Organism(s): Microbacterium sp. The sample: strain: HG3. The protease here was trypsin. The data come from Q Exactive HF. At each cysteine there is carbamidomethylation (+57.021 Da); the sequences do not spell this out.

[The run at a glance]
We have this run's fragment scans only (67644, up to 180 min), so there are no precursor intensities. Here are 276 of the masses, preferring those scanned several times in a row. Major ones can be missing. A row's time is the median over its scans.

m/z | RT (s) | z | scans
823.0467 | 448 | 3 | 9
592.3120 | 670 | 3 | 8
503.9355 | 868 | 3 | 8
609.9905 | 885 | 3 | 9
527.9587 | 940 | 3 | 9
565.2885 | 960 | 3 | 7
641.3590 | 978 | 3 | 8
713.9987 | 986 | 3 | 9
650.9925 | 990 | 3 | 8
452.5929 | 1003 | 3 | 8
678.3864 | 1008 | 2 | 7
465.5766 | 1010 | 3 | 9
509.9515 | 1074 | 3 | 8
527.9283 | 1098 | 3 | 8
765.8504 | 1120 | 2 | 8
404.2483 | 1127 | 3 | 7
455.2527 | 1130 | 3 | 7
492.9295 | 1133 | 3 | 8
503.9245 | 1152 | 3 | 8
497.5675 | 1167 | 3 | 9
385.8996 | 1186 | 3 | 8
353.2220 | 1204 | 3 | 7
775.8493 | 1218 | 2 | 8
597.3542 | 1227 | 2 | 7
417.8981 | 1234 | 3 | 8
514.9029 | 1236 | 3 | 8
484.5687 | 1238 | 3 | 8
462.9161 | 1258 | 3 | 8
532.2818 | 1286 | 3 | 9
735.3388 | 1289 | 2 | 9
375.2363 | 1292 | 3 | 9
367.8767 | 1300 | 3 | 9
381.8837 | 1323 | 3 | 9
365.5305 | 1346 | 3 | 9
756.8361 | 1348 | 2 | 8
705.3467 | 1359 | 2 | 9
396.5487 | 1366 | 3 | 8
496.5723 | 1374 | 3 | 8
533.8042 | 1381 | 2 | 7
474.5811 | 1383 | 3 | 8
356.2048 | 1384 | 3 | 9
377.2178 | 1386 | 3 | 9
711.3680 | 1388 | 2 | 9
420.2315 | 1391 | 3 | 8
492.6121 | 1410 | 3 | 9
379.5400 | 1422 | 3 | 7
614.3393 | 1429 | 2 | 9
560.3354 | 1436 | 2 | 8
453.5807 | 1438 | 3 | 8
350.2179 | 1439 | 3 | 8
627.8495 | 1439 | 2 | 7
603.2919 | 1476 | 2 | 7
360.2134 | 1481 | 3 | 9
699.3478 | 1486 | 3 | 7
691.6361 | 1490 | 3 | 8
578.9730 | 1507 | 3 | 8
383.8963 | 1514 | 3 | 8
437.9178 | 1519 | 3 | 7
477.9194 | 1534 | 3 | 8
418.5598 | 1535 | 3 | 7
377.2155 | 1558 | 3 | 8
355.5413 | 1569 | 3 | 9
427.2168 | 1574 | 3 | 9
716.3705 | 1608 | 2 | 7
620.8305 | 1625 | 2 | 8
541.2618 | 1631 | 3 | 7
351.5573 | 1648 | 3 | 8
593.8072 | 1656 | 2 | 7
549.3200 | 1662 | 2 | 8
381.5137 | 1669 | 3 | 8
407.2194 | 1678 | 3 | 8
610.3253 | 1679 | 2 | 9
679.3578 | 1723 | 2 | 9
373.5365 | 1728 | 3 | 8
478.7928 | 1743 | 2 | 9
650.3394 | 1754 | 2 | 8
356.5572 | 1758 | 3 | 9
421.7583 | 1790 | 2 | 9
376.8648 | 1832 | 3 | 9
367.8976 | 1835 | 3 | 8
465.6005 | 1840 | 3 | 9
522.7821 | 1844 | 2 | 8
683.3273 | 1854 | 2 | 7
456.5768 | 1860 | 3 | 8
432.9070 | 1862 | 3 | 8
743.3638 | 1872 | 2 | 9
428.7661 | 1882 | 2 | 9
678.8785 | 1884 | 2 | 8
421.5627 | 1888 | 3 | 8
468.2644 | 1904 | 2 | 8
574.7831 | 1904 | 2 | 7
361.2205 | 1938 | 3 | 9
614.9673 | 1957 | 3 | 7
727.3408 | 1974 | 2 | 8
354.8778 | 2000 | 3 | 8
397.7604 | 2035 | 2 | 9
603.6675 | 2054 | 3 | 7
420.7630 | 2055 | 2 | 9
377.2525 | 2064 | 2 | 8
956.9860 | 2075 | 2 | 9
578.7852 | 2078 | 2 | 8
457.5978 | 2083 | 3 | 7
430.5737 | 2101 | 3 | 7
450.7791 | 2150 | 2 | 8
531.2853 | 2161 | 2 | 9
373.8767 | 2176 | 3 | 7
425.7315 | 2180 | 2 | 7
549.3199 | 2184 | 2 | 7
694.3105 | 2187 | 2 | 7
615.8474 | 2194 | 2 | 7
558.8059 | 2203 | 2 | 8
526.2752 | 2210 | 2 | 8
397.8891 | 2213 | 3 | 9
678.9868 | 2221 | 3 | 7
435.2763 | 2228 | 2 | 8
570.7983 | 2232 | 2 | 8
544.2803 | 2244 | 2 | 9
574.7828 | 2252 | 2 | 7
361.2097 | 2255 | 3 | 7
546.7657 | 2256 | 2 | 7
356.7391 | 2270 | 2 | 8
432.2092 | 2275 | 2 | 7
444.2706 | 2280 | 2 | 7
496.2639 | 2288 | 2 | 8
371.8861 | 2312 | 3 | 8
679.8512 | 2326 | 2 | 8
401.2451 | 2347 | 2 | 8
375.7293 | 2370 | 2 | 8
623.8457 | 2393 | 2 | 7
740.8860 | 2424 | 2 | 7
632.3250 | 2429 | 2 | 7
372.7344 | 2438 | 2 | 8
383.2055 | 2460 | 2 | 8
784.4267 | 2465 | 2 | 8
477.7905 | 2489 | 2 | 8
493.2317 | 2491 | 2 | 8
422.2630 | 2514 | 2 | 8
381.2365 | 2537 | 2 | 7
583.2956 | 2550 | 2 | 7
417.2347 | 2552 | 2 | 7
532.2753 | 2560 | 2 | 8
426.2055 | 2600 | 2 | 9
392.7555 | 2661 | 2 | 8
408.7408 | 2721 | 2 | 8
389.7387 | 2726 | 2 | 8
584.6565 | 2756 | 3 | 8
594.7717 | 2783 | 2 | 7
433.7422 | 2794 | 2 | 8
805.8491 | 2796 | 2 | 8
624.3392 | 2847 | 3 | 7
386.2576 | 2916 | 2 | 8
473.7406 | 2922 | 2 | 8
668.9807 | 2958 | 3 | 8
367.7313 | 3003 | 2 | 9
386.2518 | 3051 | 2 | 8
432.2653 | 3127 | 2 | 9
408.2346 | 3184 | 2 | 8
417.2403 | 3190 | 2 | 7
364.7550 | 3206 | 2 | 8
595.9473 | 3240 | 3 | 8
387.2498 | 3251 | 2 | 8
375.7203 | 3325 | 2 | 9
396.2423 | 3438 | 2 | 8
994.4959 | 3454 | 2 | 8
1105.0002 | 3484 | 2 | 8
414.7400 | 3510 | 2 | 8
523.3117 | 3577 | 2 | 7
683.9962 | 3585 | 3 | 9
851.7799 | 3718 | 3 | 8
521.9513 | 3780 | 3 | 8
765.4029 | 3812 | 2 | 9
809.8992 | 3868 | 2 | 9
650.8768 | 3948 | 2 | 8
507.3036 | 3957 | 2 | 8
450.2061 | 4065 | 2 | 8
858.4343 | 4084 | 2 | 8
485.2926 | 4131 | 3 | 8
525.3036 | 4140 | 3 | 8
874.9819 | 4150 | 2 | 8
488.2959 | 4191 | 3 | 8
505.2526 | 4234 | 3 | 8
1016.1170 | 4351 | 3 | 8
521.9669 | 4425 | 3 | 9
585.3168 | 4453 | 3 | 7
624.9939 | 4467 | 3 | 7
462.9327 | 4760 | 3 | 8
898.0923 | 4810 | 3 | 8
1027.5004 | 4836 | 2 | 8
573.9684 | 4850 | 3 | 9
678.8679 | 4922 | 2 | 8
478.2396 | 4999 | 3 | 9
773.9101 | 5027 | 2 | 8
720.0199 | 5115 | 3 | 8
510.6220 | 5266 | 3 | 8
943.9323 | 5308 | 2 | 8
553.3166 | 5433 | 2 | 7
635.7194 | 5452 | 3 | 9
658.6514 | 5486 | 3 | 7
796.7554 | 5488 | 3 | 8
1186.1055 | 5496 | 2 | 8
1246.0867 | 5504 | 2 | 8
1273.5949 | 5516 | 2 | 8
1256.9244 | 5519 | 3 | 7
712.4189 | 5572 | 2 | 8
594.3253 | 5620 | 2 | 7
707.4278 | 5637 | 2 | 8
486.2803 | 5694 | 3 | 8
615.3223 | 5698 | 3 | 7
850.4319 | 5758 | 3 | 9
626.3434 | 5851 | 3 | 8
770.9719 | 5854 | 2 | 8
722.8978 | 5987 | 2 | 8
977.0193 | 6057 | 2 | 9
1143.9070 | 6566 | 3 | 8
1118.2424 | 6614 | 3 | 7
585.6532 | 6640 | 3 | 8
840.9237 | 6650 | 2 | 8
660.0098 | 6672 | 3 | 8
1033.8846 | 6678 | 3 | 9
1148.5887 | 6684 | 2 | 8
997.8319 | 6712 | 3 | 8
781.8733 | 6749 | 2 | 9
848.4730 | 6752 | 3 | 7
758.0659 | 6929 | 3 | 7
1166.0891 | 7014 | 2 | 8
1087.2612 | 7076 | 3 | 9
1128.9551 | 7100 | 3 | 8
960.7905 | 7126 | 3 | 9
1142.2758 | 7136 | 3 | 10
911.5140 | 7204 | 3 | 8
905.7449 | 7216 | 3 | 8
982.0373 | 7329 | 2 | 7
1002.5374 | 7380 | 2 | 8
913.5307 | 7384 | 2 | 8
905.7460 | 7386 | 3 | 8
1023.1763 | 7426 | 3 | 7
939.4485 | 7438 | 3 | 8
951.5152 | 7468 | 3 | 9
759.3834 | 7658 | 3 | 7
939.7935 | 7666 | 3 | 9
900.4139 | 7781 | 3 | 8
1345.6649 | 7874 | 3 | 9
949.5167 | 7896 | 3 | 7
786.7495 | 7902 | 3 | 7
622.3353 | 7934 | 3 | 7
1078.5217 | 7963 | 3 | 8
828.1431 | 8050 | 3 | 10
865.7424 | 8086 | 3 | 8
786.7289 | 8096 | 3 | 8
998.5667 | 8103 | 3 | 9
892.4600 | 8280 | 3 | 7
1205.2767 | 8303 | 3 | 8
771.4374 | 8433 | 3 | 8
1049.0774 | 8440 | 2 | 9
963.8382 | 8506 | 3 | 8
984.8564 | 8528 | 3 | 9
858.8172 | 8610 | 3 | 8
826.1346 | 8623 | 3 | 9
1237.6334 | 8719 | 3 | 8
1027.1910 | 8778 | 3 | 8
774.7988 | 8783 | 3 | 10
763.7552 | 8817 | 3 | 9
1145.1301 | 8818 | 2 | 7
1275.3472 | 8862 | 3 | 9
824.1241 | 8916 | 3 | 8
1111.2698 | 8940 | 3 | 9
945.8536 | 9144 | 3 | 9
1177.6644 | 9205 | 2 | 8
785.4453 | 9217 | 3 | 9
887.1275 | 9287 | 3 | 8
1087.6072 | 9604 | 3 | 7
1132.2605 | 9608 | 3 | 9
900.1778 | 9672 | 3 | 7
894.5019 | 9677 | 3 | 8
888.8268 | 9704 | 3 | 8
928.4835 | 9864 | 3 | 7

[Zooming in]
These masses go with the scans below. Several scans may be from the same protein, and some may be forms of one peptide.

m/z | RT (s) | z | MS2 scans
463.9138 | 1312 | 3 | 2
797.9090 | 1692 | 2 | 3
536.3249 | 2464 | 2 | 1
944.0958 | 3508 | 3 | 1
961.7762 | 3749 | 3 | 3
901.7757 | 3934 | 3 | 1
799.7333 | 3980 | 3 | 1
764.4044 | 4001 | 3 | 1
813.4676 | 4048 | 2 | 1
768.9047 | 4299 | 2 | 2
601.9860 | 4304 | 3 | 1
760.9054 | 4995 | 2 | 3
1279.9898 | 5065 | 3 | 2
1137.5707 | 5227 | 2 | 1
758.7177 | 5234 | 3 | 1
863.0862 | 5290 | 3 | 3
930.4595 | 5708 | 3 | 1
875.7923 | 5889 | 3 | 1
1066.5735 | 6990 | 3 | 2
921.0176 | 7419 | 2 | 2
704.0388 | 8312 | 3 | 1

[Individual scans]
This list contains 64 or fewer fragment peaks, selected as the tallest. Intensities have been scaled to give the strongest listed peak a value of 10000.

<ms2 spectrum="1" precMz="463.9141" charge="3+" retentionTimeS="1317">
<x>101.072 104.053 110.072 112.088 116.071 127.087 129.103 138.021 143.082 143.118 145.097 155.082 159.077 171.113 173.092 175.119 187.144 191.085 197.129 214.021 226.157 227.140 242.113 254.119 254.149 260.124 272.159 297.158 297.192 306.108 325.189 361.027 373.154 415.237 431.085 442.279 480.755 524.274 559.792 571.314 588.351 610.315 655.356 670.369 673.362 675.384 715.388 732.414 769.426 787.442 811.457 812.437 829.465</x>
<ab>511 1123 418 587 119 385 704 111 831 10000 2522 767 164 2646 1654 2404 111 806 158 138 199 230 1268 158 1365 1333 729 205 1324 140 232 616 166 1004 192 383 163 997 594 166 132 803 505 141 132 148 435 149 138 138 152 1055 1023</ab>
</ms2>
Putative peptide: GLTASMPGSSAVRR (very strong)
Peak labels: y1 175.12; y6 675.38; y7 732.41; y8 829.47; y8 2+ 415.24; y9 2+ 480.76; y10 2+ 524.27; y11 2+ 559.79; y12 2+ 610.32; b2 171.11; b3 272.16; y7-NH3 715.39; y8-H2O 811.46; y8-NH3 812.44; b3-H2O 254.15; b4-H2O 325.19; a2 143.12; internal PG-CO 127.09; internal TA-CO 145.10; internal PG 155.08; internal AS 159.08; internal TA 173.09; internal PGS 242.11; internal TAS 260.12; internal SMPG 373.15; imm(M) 104.05; imm(R-NH3) 112.09

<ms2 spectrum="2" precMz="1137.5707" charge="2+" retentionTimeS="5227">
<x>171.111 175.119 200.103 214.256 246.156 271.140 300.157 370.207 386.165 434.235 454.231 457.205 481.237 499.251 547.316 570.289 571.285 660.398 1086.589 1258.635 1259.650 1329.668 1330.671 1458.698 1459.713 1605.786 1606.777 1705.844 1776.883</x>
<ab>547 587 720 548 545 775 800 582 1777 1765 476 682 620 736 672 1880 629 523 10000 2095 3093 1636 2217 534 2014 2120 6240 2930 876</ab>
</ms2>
Putative peptide: ALDAGAAVFEAGDPNAGSILSTAR (very strong)
Peak labels: y1 175.12; y2 246.16; y4 434.24; y5 547.32; y6 660.40; y11 1086.59; y13 1258.64; y14 1329.67; y15 1458.70; y16 1605.79; b3 300.16; b6 499.25; b7 570.29; b6-H2O 481.24; internal AV 171.11; internal AGA 200.10; internal AGAA 271.14; y14 13C 1330.67

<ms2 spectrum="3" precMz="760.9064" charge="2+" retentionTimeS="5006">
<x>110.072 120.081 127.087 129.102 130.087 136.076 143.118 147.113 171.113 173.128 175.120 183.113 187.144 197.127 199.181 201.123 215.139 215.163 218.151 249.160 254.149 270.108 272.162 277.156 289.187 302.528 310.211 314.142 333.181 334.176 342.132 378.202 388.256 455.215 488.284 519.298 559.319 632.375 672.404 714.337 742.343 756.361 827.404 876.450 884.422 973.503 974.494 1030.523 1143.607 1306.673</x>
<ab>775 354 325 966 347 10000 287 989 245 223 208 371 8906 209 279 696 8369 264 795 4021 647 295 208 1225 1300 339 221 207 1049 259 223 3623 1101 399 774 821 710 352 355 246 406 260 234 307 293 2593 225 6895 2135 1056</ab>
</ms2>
Putative peptide: TLYLGPDELMVAAK (very strong)
Peak labels: y1 147.11; y2 218.15; y3 289.19; y4 388.26; y5 519.30; y6 632.38; y8 876.45; y9 973.50; y10 1030.52; y11 1143.61; y12 1306.67; b2 215.14; b3 378.20; y1-H2O 129.10; y1-NH3 130.09; y2-NH3 201.12; y3-NH3 272.16; b2-H2O 197.13; a2 187.14; internal LG-CO 143.12; internal LG 171.11; internal LY-CO 249.16; internal GPD 270.11; internal LY 277.16; internal YLG 334.18; internal PDE 342.13; internal PDEL 455.22; imm(Y) 136.08

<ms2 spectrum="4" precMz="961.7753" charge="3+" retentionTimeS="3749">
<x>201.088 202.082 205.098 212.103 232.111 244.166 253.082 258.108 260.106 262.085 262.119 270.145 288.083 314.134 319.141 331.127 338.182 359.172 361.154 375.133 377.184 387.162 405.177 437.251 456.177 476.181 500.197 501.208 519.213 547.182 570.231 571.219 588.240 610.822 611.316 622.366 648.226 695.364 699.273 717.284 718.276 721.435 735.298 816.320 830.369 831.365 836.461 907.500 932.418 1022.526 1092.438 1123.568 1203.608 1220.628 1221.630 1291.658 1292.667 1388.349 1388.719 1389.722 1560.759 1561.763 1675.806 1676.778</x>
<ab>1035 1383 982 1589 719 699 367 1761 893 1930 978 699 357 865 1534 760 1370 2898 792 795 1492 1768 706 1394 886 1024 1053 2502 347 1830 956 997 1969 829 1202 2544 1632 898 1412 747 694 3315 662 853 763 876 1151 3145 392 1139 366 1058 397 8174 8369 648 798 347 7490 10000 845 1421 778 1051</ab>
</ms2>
Putative peptide: EAGFNSEITCVDGDPAPTDADVGKVYR (very strong)
Peak labels: y2 338.18; y3 437.25; y5 622.37; y6 721.44; y7 836.46; y8 907.50; y9 1022.53; y10 1123.57; y11 1220.63; y11 2+ 610.82; y12 1291.66; y13 1388.72; y15 1560.76; y16 1675.81; b2 201.09; b3 258.11; b4 405.18; b7 735.30; y11-NH3 1203.61; b4-H2O 387.16; b5-H2O 501.21; b6-H2O 588.24; b7-H2O 717.28; b7-NH3 718.28; b8-H2O 830.37; b10-NH3 1092.44; a4 377.18; internal NS 202.08; internal GF 205.10; internal CV-CO 232.11; internal CV 260.11; internal TC 262.09; internal FN 262.12; internal APT 270.15; internal DGD 288.08; internal PTD 314.13; internal GFN 319.14; internal NSE 331.13; internal TCV 361.15; internal CVD 375.13; internal TCVD 476.18; internal PTDAD 500.20; y11 13C 1221.63; y12 13C 1292.67; y13 13C 1389.72; y15 13C 1561.76

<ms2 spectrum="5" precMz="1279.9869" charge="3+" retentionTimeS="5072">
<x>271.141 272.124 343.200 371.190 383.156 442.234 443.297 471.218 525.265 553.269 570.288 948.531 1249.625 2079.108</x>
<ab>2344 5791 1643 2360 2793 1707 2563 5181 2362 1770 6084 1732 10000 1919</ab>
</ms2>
Putative peptide: AQAEAVPASAPVADAAGPAIGGGLDALFVPHDENVDAKPK with an M+1 precursor (weak)
Peak labels: y4 443.30; y11 1249.63; b3 271.14; b5 471.22; b6 570.29; y8-NH3 2+ 442.23; b4-NH3 383.16; b6-NH3 553.27; internal AEA 272.12; internal AEAV 371.19; internal PVADAA 525.27

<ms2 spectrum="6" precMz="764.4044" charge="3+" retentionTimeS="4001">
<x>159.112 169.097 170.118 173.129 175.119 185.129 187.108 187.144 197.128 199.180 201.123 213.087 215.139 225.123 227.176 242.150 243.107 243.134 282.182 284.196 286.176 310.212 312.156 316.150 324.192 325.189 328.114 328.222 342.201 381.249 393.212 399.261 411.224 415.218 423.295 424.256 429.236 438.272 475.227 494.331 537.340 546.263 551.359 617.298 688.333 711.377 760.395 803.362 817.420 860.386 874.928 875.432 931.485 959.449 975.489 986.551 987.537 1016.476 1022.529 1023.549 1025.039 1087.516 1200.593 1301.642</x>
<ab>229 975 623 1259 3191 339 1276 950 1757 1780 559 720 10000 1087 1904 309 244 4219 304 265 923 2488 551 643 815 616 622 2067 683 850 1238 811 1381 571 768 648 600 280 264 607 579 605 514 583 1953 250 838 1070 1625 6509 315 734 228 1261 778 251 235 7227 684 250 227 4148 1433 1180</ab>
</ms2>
Putative peptide: EIVSIDPDVASFTRPSATTQR with an M+1 precursor (strong)
Peak labels: y1 175.12; y7 760.40; y13 2+ 711.38; y15 2+ 817.42; y16 2+ 874.93; y17 2+ 931.49; b2 243.13; b3 342.20; b4 429.24; b2-H2O 225.12; b3-H2O 324.19; b4-H2O 411.22; a2 215.14; internal PDV 312.16; internal SID 316.15; internal DPD 328.11; internal VSID 415.22; internal PDVASF 617.30; y16 2+ 13C 875.43

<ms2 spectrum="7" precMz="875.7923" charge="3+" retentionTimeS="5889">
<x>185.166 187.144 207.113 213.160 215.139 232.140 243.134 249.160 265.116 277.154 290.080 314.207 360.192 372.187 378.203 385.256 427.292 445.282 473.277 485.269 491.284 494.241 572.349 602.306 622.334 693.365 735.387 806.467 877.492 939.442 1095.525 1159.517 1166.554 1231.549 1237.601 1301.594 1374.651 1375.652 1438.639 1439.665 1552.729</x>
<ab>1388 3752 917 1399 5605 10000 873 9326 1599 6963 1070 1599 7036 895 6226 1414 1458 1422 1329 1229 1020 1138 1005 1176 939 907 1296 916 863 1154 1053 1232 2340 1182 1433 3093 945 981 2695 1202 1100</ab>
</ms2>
Putative peptide: LYTLVLGSQVLHAAGYGM[Oxidation]GLAFDGR (strong)
Peak labels: y2 232.14; y4 494.24; y7 735.39; y9 939.44; y11 1159.52; y13 1301.59; y14 1438.64; b2 277.15; b3 378.20; b4 491.28; y11-CH4SO 1095.53; y12-CH4SO 1166.55; y13-CH4SO 1237.60; y14-CH4SO 1374.65; b3-H2O 360.19; b4-H2O 473.28; b5-H2O 572.35; a2 249.16; internal LV-CO 185.17; internal TL-CO 187.14; internal LV 213.16; internal TL 215.14; internal YT 265.12; internal TLV 314.21; internal GSQV 372.19; internal TLVL 427.29; y14-CH4SO 13C 1375.65

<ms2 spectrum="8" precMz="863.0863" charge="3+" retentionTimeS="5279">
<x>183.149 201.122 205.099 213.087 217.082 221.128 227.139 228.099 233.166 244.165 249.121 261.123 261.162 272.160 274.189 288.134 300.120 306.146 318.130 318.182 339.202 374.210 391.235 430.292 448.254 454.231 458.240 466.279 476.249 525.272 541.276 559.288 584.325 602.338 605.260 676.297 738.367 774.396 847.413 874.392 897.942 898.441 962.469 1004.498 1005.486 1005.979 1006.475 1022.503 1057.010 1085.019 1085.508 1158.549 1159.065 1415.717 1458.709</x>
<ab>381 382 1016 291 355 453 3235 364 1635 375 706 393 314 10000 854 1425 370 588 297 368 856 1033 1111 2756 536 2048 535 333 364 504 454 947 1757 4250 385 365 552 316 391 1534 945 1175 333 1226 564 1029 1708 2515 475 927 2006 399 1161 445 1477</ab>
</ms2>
Putative peptide: TGLFGTSETFAPLQDASFDGDRVR (very strong)
Peak labels: y2 274.19; y3 430.29; y5 602.34; y9 1022.50; y13 2+ 738.37; y15 2+ 847.41; y16 2+ 897.94; y17 2+ 962.47; y18 2+ 1005.98; y20 2+ 1085.02; y21 2+ 1158.55; b3 272.16; b5 476.25; y5-H2O 584.33; y9-H2O 1004.50; y9-NH3 1005.49; y13-NH3 1458.71; b5-H2O 458.24; b6-H2O 559.29; a3 244.17; a5 448.25; internal FG 205.10; internal SE 217.08; internal LF-CO 233.17; internal LF 261.16; internal FGT-H2O 288.13; internal TSE-H2O 300.12; internal FGT 306.15; internal TSE 318.13; internal GLF 318.18; internal PLQ 339.20; internal PLQD 454.23; y16 2+ 13C 898.44; y18 2+ 13C 1006.48

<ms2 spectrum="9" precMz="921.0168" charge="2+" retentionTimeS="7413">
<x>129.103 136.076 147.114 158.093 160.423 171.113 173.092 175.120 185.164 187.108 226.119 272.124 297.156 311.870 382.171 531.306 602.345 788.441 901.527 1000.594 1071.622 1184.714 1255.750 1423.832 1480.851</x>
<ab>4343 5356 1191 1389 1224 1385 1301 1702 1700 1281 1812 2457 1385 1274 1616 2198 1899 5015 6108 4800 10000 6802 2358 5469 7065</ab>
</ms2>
Putative peptide: TSTAGPAAIAVLSVALGRW (very strong)
Peak labels: y4 531.31; y5 602.35; y7 788.44; y8 901.53; y9 1000.59; y10 1071.62; y11 1184.71; y12 1255.75; b16 1423.83; b17 1480.85; b3-H2O 272.12; internal AV 171.11; internal TA 173.09; internal SV 187.11; internal AGP 226.12; internal AGPA 297.16

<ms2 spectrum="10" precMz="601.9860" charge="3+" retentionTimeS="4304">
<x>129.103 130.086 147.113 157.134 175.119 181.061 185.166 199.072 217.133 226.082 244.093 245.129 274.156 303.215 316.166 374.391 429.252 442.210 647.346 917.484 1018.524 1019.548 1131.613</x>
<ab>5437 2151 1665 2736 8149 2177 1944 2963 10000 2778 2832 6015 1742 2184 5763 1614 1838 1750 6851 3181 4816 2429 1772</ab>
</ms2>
Putative peptide: ENPFALLTGGGVSAGEKR with an M+1 precursor (strong)
Peak labels: y1 175.12; y2 303.22; y6 647.35; y10 917.48; y11 1018.52; y12 1131.61; b2 244.09; b2-H2O 226.08; internal PFA 316.17; internal PFAL 429.25

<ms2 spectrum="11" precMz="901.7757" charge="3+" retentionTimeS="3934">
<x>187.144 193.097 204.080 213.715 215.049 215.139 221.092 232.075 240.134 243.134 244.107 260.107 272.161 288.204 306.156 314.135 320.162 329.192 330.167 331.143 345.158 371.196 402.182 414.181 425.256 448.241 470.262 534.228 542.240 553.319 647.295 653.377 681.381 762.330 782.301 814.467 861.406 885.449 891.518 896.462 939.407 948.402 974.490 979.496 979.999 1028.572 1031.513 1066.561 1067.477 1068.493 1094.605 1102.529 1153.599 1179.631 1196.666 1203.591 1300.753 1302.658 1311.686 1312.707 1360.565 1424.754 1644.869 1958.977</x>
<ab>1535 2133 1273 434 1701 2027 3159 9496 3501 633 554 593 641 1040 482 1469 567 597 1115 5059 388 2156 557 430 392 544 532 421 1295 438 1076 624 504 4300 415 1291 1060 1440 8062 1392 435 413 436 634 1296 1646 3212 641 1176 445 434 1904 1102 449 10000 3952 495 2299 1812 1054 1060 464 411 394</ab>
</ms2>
Putative peptide: ACVATGWPTDGYLDPAHPLQQHIR (very strong)
Peak labels: y2 288.20; y3 425.26; y4 553.32; y5 681.38; y7 891.52; y8 1028.57; y10 1196.67; y11 1311.69; y12 1424.75; y14 1644.87; y17 2+ 979.50; b2 232.08; b3 331.14; b4 402.18; y10-NH3 1179.63; b6-H2O 542.24; b20-NH3 2+ 1067.48; a2 204.08; internal GY-CO 193.10; internal GY 221.09; internal GW 244.11; internal CV 260.11; internal VAT 272.16; internal PAH 306.16; internal PTD 314.14; internal TGW 345.16; y17 2+ 13C 980.00

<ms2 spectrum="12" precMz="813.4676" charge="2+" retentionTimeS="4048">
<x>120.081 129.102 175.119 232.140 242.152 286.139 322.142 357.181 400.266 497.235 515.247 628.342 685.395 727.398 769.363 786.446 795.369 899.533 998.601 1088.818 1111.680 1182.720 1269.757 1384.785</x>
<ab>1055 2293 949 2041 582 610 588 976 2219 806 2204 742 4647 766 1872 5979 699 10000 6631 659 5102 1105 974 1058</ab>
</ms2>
Putative peptide: AGIDSALVLTGIDRPK (very strong)
Peak labels: y3 400.27; y6 685.40; y7 786.45; y8 899.53; y9 998.60; y10 1111.68; y11 1182.72; y12 1269.76; y13 1384.79; b3 242.15; b4 357.18; b6 515.25; b7 628.34; b8 727.40; y1-H2O 129.10; b6-H2O 497.24; internal GID 286.14

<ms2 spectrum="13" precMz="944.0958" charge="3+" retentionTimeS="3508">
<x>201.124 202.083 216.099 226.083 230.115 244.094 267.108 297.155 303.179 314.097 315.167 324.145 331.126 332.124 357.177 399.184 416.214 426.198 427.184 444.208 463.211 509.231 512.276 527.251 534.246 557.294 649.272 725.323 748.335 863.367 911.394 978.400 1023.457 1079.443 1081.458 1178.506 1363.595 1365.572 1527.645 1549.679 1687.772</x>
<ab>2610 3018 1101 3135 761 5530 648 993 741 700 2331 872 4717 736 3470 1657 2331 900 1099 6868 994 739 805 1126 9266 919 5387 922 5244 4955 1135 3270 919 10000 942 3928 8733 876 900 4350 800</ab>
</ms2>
Putative peptide: LSNELTQTQEHWGQVTDDVDACQR (very strong)
Peak labels: y2 303.18; y3 463.21; y4 534.25; y5 649.27; y6 748.34; y7 863.37; y8 978.40; y9 1079.44; y10 1178.51; y12 1363.60; y13 1549.68; b2 201.12; b3 315.17; b4 444.21; b5 557.29; b3-H2O 297.16; b4-H2O 426.20; b4-NH3 427.18; a4 416.21; internal SN 202.08; internal NE-CO 216.10; internal NE-H2O 226.08; internal TQ 230.12; internal NE 244.09; internal EH 267.11; internal HW 324.15; internal SNE 331.13; internal NEL 357.18

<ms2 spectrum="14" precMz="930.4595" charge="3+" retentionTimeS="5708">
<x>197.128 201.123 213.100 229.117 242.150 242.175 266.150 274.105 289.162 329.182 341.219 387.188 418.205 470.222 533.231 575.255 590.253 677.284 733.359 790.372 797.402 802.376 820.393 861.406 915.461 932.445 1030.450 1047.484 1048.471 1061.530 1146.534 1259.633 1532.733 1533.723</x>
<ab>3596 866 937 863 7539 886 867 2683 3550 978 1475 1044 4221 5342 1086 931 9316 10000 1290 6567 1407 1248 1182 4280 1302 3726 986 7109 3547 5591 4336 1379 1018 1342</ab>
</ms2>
Putative peptide: AAVVSSM[Oxidation]ASLQPVSADLVDAALSGDENR (very strong)
Peak labels: y2 289.16; y3 418.21; y4 533.23; y5 590.25; y6 677.28; y7 790.37; y8 861.41; y9 932.45; y10 1047.48; y11 1146.53; y12 1259.63; y15 1532.73; b3 242.15; b4 341.22; b8 733.36; b9 820.39; b11 1061.53; y10-NH3 1030.45; b9-H2O 802.38; b10-H2O 915.46; internal PV 197.13; internal SL 201.12; internal DL 229.12; internal SAD 274.11; internal SLQ 329.18; internal SADL 387.19; internal PVSAD 470.22; y15 13C 1533.72

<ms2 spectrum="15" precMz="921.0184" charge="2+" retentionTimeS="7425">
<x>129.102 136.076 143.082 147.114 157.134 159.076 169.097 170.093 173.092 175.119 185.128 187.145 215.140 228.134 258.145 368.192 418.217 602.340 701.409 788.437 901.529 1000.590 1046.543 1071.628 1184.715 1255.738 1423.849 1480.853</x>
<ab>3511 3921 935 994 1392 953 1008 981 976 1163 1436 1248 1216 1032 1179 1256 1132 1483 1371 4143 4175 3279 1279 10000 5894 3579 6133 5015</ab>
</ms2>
Same precursor as scan 9 and at about the same time. Shared peaks include scan 9's b17, y5, y7, y8, y9, y10, y11 and y12.
Putative peptide: TSTAGPAAIAVLSVALGRW (very strong)
Peak labels: y3 418.22; y5 602.34; y6 701.41; y7 788.44; y8 901.53; y9 1000.59; y10 1071.63; y11 1184.72; y12 1255.74; y14 1423.85; b17 1480.85; internal AA 143.08; internal AI-CO 157.13; internal PA 169.10; internal TA 173.09; internal AI 185.13; internal SVA 258.15

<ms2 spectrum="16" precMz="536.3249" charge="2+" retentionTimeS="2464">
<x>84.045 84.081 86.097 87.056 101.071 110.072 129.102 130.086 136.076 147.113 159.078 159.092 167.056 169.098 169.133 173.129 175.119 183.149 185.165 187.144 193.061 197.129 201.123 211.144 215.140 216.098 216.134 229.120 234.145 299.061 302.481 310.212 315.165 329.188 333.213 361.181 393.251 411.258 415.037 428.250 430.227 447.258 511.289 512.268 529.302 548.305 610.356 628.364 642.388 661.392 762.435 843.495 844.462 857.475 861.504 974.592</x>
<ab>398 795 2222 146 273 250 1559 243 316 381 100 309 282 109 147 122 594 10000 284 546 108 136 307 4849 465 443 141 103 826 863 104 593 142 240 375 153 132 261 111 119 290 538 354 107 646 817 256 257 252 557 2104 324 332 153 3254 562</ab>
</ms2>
Putative peptide: PIVTLTNVSK (very strong)
Peak labels: y1 147.11; y2 234.15; y3 333.21; y4 447.26; y5 548.31; y6 661.39; y7 762.44; y8 861.50; y9 974.59; b2 211.14; b3 310.21; b4 411.26; y1-H2O 129.10; y1-NH3 130.09; y2-H2O 216.13; y4-NH3 430.23; y8-H2O 843.50; b4-H2O 393.25; a2 183.15; internal VT-CO 173.13; internal TL-CO 187.14; internal TL-H2O 197.13; internal VT 201.12; internal TL 215.14; internal TN 216.10; internal TNV 315.17; internal LTNV 428.25; imm(K-NH3) 84.08; imm(L/I) 86.10; imm(N) 87.06

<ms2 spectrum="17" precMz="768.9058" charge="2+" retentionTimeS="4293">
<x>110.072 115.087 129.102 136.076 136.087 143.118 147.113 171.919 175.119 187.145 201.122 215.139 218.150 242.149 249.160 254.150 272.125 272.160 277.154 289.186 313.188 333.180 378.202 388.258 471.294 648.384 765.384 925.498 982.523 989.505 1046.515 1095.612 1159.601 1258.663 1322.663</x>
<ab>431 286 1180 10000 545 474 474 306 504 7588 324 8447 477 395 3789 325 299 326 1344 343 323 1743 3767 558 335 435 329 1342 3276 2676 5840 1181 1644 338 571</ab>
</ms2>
Against scan 3, the neutral mass is about 16.00 Da heavier. The peaks in common include scan 3's b2, b3, y1, y2, y3 and y4. Shifted by that mass: scan 3's y6 to 648.38, y9 to 989.51, y10 to 1046.52, y11 to 1159.60, y12 to 1322.66.
Putative peptide: TLYLGPDELM[Oxidation]VAAK (very strong)
Peak labels: y1 147.11; y2 218.15; y3 289.19; y4 388.26; y6 648.38; y9 989.51; y10 1046.52; y11 1159.60; y12 1322.66; b2 215.14; b3 378.20; y1-H2O 129.10; y2-NH3 201.12; y3-NH3 272.16; y5-CH4SO 471.29; y9-CH4SO 925.50; y10-CH4SO 982.52; y11-CH4SO 1095.61; y12-CH4SO 1258.66; a2 187.15; internal VAA 242.15; internal LY-CO 249.16; internal LY 277.15; imm(Y) 136.08

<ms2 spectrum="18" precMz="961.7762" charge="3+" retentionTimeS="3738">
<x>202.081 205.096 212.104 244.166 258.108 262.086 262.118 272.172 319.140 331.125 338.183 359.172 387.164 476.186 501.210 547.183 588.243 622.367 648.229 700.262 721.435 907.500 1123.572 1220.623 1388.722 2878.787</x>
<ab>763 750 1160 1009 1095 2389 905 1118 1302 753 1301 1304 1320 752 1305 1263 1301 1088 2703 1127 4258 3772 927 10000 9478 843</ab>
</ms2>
The same precursor as scan 4 and at about the same time. Recurring here: scan 4's b3, y2, y5, y6, y8, y10, y11 and y13.
Putative peptide: EAGFNSEITCVDGDPAPTDADVGKVYR (strong)
Peak labels: y2 338.18; y5 622.37; y6 721.44; y8 907.50; y10 1123.57; y11 1220.62; y13 1388.72; b3 258.11; b4-H2O 387.16; b5-H2O 501.21; b6-H2O 588.24; internal NS 202.08; internal GF 205.10; internal TC 262.09; internal FN 262.12; internal GFN 319.14; internal NSE 331.13

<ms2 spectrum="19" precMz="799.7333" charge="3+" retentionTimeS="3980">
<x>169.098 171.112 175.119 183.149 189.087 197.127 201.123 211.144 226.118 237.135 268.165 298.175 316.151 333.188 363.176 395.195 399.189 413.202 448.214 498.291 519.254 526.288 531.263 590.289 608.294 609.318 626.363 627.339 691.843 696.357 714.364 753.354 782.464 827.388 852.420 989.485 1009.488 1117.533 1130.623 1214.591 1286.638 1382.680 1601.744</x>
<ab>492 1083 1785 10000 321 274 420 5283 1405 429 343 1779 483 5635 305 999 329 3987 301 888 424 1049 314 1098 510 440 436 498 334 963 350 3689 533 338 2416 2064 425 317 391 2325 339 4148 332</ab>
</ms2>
Putative peptide: AVPLSDLTSMPAPQHVYAADGTR (very strong)
Peak labels: y1 175.12; y3 333.19; y4 448.21; y5 519.25; y6 590.29; y7 753.35; y8 852.42; y9 989.49; y10 1117.53; y11 1214.59; y13 1382.68; y13 2+ 691.84; b2 171.11; b3 268.17; internal PA 169.10; internal PL-CO 183.15; internal TS 189.09; internal VP 197.13; internal LS 201.12; internal PL 211.14; internal PQ 226.12; internal HV 237.14; internal PLS 298.18; internal LSD 316.15; internal PQH 363.18; internal PLSD 413.20; internal PLSDL 526.29; internal PAPQH 531.26

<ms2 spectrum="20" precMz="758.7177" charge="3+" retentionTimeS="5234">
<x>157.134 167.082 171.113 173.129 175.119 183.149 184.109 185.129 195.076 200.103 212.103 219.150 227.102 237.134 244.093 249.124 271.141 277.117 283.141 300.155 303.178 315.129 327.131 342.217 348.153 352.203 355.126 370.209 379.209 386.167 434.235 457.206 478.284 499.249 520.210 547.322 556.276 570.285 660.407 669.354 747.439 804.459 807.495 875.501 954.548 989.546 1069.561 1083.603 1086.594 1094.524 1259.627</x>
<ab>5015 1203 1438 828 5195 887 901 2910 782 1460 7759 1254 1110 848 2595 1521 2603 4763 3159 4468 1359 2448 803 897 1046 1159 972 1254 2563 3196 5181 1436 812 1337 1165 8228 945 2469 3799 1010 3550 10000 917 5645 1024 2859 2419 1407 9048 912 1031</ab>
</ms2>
The same neutral mass as scan 2, in a different charge state and at about the same time. The peaks in common include that scan's b3, b6, b7, y1, y4, y5, y6 and y11.
Putative peptide: ALDAGAAVFEAGDPNAGSILSTAR (very strong)
Peak labels: y1 175.12; y4 434.24; y5 547.32; y6 660.41; y7 747.44; y8 804.46; y9 875.50; y10 989.55; y11 1086.59; b2 185.13; b3 300.16; b6 499.25; b7 570.29; b8 669.35; y11-NH3 1069.56; a2 157.13; internal AV 171.11; internal PN-CO 184.11; internal AGA 200.10; internal PN 212.10; internal DAG 244.09; internal FE-CO 249.12; internal AGAA 271.14; internal FE 277.12; internal PNA 283.14; internal DAGA 315.13; internal DPN 327.13; internal FEA 348.15

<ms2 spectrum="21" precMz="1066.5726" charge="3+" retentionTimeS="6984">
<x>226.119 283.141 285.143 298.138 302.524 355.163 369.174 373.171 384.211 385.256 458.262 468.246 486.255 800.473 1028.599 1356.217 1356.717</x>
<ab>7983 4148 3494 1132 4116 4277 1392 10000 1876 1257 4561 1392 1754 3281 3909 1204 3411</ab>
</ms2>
Putative peptide: SEVGLPQGPLGSDVLASAYLVDIDQELVRR with an M+1 precursor (weak)
Peak labels: y6 800.47; y8 1028.60; y25 2+ 1356.22; b4 373.17; b5 486.26; b3-H2O 298.14; b4-H2O 355.16; b5-H2O 468.25; a5 458.26; internal PQ 226.12; internal PQG 283.14; y25 2+ 13C 1356.72

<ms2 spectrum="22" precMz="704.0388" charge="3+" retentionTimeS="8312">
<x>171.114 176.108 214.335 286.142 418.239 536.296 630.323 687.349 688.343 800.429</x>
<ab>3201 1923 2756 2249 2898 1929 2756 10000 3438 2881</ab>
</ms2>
Putative peptide: GIDALEDEILQILGPDGSVR (strong)
Peak labels: y4 418.24; y6 630.32; y7 687.35; y8 800.43; b2 171.11; b3 286.14

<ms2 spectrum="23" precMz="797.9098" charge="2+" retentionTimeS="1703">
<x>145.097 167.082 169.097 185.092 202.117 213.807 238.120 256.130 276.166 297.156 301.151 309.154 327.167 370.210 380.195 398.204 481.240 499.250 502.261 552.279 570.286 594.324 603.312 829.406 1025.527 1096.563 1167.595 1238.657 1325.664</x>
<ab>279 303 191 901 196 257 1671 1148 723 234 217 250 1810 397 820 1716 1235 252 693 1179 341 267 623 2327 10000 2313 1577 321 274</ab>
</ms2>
Putative peptide: TAPSAAAPVPETPETR (very strong)
Peak labels: y2 276.17; y4 502.26; y5 603.31; y7 829.41; y9 1025.53; y10 1096.56; y11 1167.60; y13 1325.66; b6 499.25; b7 570.29; b6-H2O 481.24; b7-H2O 552.28; a2 145.10; internal PS-H2O 167.08; internal AP 169.10; internal PS 185.09; internal APS-H2O 238.12; internal APS 256.13; internal SAAA 301.15; internal APSA 327.17; internal PSAAA 398.20

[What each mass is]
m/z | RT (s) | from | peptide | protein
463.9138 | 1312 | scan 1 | GLTASMPGSSAVRR | -
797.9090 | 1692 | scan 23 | TAPSAAAPVPETPETR | -
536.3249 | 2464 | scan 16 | PIVTLTNVSK | -
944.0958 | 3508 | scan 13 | LSNELTQTQEHWGQVTDDVDACQR | -
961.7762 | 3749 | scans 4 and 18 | EAGFNSEITCVDGDPAPTDADVGKVYR | -
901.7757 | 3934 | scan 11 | ACVATGWPTDGYLDPAHPLQQHIR | -
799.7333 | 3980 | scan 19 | AVPLSDLTSMPAPQHVYAADGTR | -
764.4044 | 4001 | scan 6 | EIVSIDPDVASFTRPSATTQR with an M+1 precursor | -
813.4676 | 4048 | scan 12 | AGIDSALVLTGIDRPK | -
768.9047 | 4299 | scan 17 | TLYLGPDELM[Oxidation]VAAK | Cation diffusion facilitator family transporter (A0ACD4B7Z8)
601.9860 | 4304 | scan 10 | ENPFALLTGGGVSAGEKR with an M+1 precursor | -
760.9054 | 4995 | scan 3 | TLYLGPDELMVAAK | Cation diffusion facilitator family transporter (A0ACD4B7Z8)
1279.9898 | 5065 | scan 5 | AQAEAVPASAPVADAAGPAIGGGLDALFVPHDENVDAKPK with an M+1 precursor (uncertain) | -
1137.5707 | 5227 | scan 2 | ALDAGAAVFEAGDPNAGSILSTAR | -
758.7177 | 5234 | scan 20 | ALDAGAAVFEAGDPNAGSILSTAR | -
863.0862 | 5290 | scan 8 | TGLFGTSETFAPLQDASFDGDRVR | -
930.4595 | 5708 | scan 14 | AAVVSSM[Oxidation]ASLQPVSADLVDAALSGDENR | -
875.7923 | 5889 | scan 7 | LYTLVLGSQVLHAAGYGM[Oxidation]GLAFDGR | -
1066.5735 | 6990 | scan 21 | SEVGLPQGPLGSDVLASAYLVDIDQELVRR with an M+1 precursor (uncertain) | -
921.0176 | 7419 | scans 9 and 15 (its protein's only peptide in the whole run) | TSTAGPAAIAVLSVALGRW | Ribosomal RNA small subunit methyltransferase E (A0AAD3X559) (rests on one peptide)
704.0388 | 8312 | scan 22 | GIDALEDEILQILGPDGSVR | -